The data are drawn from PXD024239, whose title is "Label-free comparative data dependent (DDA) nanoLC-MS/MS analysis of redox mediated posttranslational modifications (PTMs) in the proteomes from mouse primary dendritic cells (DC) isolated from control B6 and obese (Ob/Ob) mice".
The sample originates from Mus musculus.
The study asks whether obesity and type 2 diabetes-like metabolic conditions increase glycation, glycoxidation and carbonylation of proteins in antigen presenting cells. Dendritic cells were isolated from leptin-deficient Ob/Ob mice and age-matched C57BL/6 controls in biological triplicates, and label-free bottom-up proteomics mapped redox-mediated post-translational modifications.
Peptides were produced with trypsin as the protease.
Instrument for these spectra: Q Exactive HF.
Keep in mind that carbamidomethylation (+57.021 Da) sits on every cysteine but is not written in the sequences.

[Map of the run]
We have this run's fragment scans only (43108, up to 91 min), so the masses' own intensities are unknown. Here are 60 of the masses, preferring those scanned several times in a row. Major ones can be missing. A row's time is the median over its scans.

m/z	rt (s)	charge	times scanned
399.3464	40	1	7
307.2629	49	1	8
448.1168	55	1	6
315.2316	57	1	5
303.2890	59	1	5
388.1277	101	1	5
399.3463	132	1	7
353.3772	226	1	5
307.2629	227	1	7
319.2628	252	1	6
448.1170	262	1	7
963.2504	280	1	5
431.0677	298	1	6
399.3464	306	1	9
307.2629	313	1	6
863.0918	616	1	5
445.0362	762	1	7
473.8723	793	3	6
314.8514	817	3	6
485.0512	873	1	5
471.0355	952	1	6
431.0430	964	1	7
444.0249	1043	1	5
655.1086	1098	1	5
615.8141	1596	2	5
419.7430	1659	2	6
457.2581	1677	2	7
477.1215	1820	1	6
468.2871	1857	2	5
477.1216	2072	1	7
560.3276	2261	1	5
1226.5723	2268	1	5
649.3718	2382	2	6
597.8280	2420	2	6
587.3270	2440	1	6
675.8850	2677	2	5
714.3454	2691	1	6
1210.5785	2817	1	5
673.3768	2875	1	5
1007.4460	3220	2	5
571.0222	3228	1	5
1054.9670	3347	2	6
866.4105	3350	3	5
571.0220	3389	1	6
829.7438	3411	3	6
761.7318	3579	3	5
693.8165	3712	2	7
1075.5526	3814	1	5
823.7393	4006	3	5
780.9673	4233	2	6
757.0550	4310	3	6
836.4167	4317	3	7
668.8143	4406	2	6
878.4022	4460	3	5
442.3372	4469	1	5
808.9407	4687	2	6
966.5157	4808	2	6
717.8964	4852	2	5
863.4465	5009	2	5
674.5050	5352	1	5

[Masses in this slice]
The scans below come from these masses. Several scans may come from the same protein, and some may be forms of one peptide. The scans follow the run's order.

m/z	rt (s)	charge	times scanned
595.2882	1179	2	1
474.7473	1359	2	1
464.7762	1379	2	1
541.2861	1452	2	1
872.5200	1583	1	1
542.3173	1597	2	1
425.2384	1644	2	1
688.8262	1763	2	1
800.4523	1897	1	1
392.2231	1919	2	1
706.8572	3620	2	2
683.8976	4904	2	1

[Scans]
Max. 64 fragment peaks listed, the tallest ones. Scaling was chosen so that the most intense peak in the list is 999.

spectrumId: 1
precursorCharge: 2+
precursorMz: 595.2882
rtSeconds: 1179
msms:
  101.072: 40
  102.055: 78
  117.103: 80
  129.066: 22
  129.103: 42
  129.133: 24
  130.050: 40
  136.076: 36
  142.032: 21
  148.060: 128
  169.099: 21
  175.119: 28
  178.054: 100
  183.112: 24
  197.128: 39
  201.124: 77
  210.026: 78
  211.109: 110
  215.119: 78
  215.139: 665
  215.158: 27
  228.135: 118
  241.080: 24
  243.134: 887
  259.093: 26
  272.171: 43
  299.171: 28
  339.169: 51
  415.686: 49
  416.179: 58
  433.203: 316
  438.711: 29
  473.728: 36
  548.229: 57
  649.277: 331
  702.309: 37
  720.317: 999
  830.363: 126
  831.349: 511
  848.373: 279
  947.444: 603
Possible identities:
1. LEVQATDREE, firm, 99%
Protein: DNA topoisomerase 1 (Top1, Q04750)
Explained peaks: 148.06: y1 | 433.20: y3 | 548.23: y4 | 649.28: y5 | 720.32: y6 | 848.37: y7 | 947.44: y8 | 243.13: b2 | 130.05: y1-18 | 259.09: y2-18 | 416.18: y3-17 | 702.31: y6-18 | 830.36: y7-18 | 831.35: y7-17 | 415.69: y7-18^2+ | 215.14: a2 | 228.14: internal VQ | 299.17: internal VQA | 101.07: Imm-Q | 102.06: Imm-E

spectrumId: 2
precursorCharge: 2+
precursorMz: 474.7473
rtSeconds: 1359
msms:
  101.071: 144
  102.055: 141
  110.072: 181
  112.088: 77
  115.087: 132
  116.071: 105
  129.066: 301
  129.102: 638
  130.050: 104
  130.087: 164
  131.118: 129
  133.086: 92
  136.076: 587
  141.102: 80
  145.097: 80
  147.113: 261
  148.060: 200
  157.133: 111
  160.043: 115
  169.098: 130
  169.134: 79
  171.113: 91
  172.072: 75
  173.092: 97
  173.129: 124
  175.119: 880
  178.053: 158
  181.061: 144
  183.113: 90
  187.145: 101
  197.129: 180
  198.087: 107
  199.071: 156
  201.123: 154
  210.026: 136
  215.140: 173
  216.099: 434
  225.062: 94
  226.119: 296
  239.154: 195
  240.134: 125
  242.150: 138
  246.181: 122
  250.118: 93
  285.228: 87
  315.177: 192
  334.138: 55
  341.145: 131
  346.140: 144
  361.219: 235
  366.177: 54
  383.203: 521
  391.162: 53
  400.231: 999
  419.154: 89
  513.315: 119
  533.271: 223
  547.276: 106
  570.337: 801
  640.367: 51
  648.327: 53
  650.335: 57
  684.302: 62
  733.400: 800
Possible identities:
1. TNYGIPQR, firm, 99%
Protein: Small ribosomal subunit protein RACK1 (Rack1, P68040)
Explained peaks: 175.12: y1 | 400.23: y3 | 513.32: y4 | 570.34: y5 | 733.40: y6 | 216.10: b2 | 383.20: y3-17 | 198.09: b2-18 | 199.07: b2-17 | 419.15: b4-17 | 171.11: internal GI | 226.12: internal PQ | 101.07: Imm-Q | 112.09: Imm-R-17 | 136.08: Imm-Y

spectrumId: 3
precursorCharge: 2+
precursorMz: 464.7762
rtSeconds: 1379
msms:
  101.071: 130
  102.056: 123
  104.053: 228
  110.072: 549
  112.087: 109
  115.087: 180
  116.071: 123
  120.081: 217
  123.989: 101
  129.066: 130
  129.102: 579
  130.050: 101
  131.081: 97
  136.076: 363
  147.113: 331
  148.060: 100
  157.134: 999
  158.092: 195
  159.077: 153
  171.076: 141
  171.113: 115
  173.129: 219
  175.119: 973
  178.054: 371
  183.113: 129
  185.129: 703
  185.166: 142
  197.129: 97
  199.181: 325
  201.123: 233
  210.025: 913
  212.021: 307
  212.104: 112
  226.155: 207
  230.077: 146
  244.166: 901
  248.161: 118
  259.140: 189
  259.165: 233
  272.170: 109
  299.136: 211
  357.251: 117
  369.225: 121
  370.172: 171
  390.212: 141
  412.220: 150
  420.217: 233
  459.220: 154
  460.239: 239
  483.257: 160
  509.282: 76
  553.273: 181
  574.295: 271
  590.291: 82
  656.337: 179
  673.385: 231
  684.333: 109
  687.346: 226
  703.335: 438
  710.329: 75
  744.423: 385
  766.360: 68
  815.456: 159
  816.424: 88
Possible identities:
1. LAASGATLPK, firm, 99%
Protein: Ubiquitin carboxyl-terminal hydrolase 7 (Usp7, Q6A4J8)
Explained peaks: 147.11: y1 | 244.17: y2 | 357.25: y3 | 673.39: y7 | 744.42: y8 | 815.46: y9 | 185.13: b2 | 129.10: y1-18 | 226.16: y2-18 | 157.13: a2

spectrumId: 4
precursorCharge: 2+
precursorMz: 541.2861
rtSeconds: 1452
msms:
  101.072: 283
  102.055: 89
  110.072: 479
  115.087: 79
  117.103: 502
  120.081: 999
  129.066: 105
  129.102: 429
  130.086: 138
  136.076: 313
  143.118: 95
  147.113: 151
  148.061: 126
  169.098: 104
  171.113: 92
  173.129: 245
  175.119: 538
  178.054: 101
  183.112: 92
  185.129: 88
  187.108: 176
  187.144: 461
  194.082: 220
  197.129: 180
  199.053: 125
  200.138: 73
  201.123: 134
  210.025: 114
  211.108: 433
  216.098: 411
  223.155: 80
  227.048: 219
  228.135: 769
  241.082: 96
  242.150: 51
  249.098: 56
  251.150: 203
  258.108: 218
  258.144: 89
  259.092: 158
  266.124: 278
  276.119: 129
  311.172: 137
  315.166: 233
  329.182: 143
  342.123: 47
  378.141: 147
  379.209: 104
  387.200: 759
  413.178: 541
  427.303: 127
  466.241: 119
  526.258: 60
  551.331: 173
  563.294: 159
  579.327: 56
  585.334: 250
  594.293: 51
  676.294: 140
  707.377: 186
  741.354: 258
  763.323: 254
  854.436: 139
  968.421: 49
Possible identities:
1. VQISQLHQE, firm, 99%
Explained peaks: 148.06: y1 | 276.12: y2 | 413.18: y3 | 526.26: y4 | 741.35: y6 | 854.44: y7 | 228.14: b2 | 258.11: y2-18 | 259.09: y2-17 | 211.11: b2-17 | 200.14: a2 | 311.17: internal QIS-18 | 329.18: internal QIS | 379.21: internal QLH | 466.24: internal SQLH | 101.07: Imm-Q | 102.06: Imm-E | 110.07: Imm-H

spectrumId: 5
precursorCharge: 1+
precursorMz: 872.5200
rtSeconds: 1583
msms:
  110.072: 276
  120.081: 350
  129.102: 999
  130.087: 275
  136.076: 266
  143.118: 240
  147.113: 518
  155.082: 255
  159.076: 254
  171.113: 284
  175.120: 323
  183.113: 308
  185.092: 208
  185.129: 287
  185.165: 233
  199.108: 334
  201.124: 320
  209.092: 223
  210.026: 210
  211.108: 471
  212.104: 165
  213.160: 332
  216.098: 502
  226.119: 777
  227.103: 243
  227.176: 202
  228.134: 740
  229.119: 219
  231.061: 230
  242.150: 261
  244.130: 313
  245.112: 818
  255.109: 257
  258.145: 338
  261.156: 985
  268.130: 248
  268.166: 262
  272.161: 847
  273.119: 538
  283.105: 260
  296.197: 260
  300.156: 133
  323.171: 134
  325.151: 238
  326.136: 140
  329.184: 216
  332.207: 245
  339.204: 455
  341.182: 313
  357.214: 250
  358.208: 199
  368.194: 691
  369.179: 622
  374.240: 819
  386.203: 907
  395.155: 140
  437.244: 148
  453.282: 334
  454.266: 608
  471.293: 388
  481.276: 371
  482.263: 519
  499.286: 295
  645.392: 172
Possible identities:
1. LNTGILNK, firm, 99%
Protein: DNA topoisomerase 1 (Top1, Q04750)
Explained peaks: 147.11: y1 | 261.16: y2 | 374.24: y3 | 645.39: y6 | 228.13: b2 | 329.18: b3 | 386.20: b4 | 499.29: b5 | 129.10: y1-18 | 368.19: b4-18 | 369.18: b4-17 | 481.28: b5-18 | 482.26: b5-17 | 358.21: a4 | 471.29: a5 | 255.11: internal NTG-18 | 272.16: internal TGI | 273.12: internal NTG

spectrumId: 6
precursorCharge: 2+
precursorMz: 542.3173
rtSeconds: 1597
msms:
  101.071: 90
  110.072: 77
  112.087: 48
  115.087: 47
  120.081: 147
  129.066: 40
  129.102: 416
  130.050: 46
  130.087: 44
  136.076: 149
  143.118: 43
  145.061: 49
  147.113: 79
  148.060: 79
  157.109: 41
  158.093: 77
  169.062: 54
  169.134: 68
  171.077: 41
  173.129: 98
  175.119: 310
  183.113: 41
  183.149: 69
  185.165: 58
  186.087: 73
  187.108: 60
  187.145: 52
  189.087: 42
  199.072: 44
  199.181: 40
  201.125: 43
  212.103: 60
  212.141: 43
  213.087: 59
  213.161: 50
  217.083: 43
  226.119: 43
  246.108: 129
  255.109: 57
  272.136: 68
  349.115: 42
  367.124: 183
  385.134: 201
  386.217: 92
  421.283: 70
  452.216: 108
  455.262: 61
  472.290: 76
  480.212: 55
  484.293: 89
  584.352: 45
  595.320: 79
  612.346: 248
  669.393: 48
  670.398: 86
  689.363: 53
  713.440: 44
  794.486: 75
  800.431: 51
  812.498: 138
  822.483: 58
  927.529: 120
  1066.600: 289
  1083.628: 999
Possible identities:
1. RDVLQPLSR, firm, 99%
Protein: SH3 domain-binding protein 1 (Sh3bp1, P55194)
Explained peaks: 175.12: y1 | 472.29: y4 | 713.44: y6 | 812.50: y7 | 927.53: y8 | 272.14: b2 | 484.29: b4 | 612.35: b5 | 822.48: b7 | 455.26: b8^2+ | 157.11: y1-18 | 158.09: y1-17 | 794.49: y7-18 | 255.11: b2-17 | 595.32: b5-17 | 584.35: a5 | 1083.63: parent | 101.07: Imm-Q | 112.09: Imm-R-17

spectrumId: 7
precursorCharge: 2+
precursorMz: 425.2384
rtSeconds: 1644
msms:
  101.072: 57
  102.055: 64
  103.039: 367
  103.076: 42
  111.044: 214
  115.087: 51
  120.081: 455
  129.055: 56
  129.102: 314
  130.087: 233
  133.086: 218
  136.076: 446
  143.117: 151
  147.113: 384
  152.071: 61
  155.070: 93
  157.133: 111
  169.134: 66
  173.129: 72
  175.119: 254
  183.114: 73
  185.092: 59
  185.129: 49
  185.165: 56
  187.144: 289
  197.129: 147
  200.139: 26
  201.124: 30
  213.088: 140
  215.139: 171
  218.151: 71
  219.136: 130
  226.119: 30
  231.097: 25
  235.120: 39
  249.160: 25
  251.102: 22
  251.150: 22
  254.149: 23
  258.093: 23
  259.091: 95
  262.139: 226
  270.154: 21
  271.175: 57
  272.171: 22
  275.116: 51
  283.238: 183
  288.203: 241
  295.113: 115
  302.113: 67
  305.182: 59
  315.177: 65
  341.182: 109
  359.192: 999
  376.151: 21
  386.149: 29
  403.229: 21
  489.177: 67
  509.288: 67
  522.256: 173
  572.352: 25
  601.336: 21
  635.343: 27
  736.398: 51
Possible identities:
1. ITLYPDK, firm, 99%
Protein: Ubiquitin carboxyl-terminal hydrolase 7 (Usp7, Q6A4J8)
Explained peaks: 147.11: y1 | 262.14: y2 | 359.19: y3 | 522.26: y4 | 635.34: y5 | 215.14: b2 | 129.10: y1-18 | 130.09: y1-17 | 341.18: y3-18 | 197.13: b2-18 | 187.14: a2 | 185.09: internal PD-28 | 213.09: internal PD | 376.15: internal YPD | 136.08: Imm-Y

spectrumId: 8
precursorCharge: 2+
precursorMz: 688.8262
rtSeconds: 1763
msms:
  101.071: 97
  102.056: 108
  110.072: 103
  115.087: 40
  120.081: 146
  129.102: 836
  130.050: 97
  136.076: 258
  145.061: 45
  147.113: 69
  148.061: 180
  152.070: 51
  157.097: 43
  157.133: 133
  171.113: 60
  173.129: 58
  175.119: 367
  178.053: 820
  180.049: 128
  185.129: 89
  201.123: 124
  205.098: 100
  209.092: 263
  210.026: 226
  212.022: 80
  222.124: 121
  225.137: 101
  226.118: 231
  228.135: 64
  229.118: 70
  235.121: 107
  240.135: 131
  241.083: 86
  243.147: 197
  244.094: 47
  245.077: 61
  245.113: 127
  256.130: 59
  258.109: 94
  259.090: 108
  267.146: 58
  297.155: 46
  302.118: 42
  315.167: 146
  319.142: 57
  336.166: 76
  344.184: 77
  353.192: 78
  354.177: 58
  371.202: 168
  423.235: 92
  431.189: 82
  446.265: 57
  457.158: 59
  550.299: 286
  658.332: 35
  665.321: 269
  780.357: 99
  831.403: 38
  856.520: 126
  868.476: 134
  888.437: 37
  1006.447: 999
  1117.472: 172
Possible identities:
1. NKQPEDDLFDR, firm, 99%
Protein: DNA topoisomerase 1 (Top1, Q04750)
Explained peaks: 175.12: y1 | 550.30: y4 | 665.32: y5 | 780.36: y6 | 1006.45: y8 | 243.15: b2 | 371.20: b3 | 1117.47: y9-17 | 225.14: b2-18 | 226.12: b2-17 | 353.19: b3-18 | 354.18: b3-17 | 457.16: internal PEDD | 101.07: Imm-Q | 102.06: Imm-E | 120.08: Imm-F

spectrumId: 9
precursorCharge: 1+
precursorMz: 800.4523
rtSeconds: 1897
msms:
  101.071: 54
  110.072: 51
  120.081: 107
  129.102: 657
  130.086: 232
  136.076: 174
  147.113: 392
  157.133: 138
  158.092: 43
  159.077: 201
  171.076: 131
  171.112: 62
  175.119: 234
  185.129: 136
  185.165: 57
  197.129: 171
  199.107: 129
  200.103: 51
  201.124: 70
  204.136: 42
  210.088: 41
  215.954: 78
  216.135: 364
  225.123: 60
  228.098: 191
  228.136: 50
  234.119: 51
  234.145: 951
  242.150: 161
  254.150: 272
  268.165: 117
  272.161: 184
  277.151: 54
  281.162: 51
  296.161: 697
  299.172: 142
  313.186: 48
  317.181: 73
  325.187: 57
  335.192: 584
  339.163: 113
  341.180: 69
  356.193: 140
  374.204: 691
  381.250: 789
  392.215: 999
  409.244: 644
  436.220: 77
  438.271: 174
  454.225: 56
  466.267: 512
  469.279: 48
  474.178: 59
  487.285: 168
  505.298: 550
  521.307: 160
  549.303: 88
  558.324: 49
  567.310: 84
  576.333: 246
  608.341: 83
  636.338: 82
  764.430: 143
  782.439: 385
Possible identities:
1. (pyro)-QIALGTSK, firm, 99%
Protein: DNA topoisomerase 1 (Top1, Q04750)
Explained peaks: 147.11: y1 | 234.15: y2 | 335.19: y3 | 392.22: y4 | 505.30: y5 | 576.33: y6 | 225.12: b2 | 296.16: b3 | 409.24: b4 | 466.27: b5 | 567.31: b6 | 129.10: y1-18 | 216.14: y2-18 | 317.18: y3-18 | 374.20: y4-18 | 487.29: y5-18 | 558.32: y6-18 | 549.30: b6-18 | 636.34: b7-18 | 197.13: a2 | 268.17: a3 | 381.25: a4 | 438.27: a5 | 782.44: parent-18 | 157.13: internal IA-28 | 159.08: internal GT | 171.11: internal LG | 185.13: internal IA | 242.15: internal ALG | 254.15: internal LGT-18 | 272.16: internal LGT | 101.07: Imm-Q

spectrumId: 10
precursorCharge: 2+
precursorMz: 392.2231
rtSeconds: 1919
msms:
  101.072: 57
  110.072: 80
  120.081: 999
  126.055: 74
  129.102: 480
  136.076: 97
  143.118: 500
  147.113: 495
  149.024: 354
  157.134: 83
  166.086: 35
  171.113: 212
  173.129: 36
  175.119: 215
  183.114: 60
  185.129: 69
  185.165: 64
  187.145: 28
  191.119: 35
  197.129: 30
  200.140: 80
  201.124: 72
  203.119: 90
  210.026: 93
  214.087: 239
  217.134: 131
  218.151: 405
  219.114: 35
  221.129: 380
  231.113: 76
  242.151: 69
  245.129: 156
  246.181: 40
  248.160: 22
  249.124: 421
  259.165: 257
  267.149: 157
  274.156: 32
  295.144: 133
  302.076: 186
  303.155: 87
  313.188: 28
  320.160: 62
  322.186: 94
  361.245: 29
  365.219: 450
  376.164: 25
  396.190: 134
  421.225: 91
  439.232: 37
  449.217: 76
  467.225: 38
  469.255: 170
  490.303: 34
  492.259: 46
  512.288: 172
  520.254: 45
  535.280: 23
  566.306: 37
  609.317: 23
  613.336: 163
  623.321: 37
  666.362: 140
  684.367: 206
Possible identities:
1. VATFFAK, firm, 99%
Protein: DNA topoisomerase 1 (Top1, Q04750)
Explained peaks: 147.11: y1 | 218.15: y2 | 365.22: y3 | 512.29: y4 | 613.34: y5 | 684.37: y6 | 171.11: b2 | 566.31: b5 | 129.10: y1-18 | 200.14: y2-18 | 201.12: y2-17 | 666.36: y6-18 | 143.12: a2 | 191.12: internal FA-28 | 219.11: internal FA | 221.13: internal TF-28 | 231.11: internal TF-18 | 249.12: internal TF | 267.15: internal FF-28 | 295.14: internal FF | 320.16: internal ATF | 396.19: internal TFF | 120.08: Imm-F

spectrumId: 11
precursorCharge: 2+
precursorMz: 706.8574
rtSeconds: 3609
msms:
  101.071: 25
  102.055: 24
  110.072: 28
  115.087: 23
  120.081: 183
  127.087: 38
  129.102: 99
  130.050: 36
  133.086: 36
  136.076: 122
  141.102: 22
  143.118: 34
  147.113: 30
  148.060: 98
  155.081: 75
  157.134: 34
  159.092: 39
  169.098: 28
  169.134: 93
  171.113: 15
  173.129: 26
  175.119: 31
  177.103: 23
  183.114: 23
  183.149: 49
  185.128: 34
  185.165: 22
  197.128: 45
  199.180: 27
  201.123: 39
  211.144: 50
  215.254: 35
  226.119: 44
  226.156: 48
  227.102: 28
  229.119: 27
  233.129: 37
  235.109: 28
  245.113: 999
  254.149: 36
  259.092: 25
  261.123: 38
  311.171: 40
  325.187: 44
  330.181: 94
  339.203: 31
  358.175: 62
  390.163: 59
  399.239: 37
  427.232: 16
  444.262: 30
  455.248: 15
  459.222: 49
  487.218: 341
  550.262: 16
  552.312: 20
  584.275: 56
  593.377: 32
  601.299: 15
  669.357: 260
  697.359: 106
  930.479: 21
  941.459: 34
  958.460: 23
Possible identities:
1. GPVFAPPYEPLPE, firm, 98%
Protein: DNA topoisomerase 1 (Top1, Q04750)
Explained peaks: 148.06: y1 | 245.11: y2 | 455.25: y4 | 941.46: y8 | 155.08: b2 | 254.15: b3 | 958.46: b9 | 130.05: y1-18 | 227.10: y2-18 | 127.09: a2 | 226.16: a3 | 141.10: internal AP-28 | 169.10: internal AP | 169.13: internal PV-28 | 183.15: internal PL-28 | 197.13: internal PV | 211.14: internal PL | 233.13: internal PY-28 | 261.12: internal PY | 358.18: internal PPY | 390.16: internal PYE | 487.22: internal PPYE | 697.36: internal PPYEPL | 102.06: Imm-E | 120.08: Imm-F | 136.08: Imm-Y

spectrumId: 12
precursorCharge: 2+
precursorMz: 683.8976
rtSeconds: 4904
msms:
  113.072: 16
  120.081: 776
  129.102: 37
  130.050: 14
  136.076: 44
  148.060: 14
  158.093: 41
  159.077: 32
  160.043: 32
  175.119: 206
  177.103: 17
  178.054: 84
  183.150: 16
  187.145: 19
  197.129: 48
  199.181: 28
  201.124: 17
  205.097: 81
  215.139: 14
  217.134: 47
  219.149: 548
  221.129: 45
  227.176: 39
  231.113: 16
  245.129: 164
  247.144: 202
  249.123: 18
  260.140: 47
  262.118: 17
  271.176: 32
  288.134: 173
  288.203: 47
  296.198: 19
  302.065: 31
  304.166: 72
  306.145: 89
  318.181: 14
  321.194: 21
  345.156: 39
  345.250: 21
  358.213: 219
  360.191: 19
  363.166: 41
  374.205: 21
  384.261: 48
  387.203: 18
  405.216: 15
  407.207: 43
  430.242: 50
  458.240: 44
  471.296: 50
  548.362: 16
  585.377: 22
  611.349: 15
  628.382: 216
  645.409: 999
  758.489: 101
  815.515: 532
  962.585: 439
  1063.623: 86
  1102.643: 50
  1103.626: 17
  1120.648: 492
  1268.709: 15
Possible identities:
1. VFGTFGIPFLLR, firm, 99%
Protein: Ubiquitin carboxyl-terminal hydrolase 7 (Usp7, Q6A4J8)
Explained peaks: 175.12: y1 | 288.20: y2 | 548.36: y4 | 645.41: y5 | 758.49: y6 | 815.52: y7 | 962.59: y8 | 1063.62: y9 | 1120.65: y10 | 247.14: b2 | 304.17: b3 | 405.22: b4 | 158.09: y1-17 | 271.18: y2-17 | 384.26: y3-17 | 628.38: y5-17 | 1102.64: y10-18 | 1103.63: y10-17 | 387.20: b4-18 | 219.15: a2 | 159.08: internal GT | 177.10: internal FG-28 | 199.18: internal LL-28 | 205.10: internal FG | 217.13: internal PF-28 | 221.13: internal TF-28 | 227.18: internal LL | 231.11: internal TF-18 | 245.13: internal PF | 249.12: internal TF | 288.13: internal FGT-18 | 306.15: internal FGT | 318.18: internal FGI | 358.21: internal IPF | 363.17: internal GTFG | 471.30: internal IPFL | 120.08: Imm-F

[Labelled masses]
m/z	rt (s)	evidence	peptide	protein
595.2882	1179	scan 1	LEVQATDREE	Top1
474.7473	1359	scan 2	TNYGIPQR	Rack1
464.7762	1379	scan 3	LAASGATLPK	Usp7
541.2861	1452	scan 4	VQISQLHQE	-
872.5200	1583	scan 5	LNTGILNK	Top1
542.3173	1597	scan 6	RDVLQPLSR	Sh3bp1
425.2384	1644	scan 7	ITLYPDK	Usp7
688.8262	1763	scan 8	NKQPEDDLFDR	Top1
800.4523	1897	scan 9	(pyro)-QIALGTSK	Top1
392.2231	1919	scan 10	VATFFAK	Top1
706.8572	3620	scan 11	GPVFAPPYEPLPE	Top1
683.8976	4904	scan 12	VFGTFGIPFLLR	Usp7

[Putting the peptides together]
- Scans 1, 5, 8, 9, 10 and 11: 6 peptides of DNA topoisomerase 1 (Top1, Q04750). These scans cover residues 226-238, 258-264, 559-577, 703-712 and 715-722 of its 767 residues.
- Scans 3, 7 and 12: 3 peptides of Ubiquitin carboxyl-terminal hydrolase 7 (Usp7, Q6A4J8). These scans cover residues 670-679, 909-915 and 1000-1011 of its 1103 residues.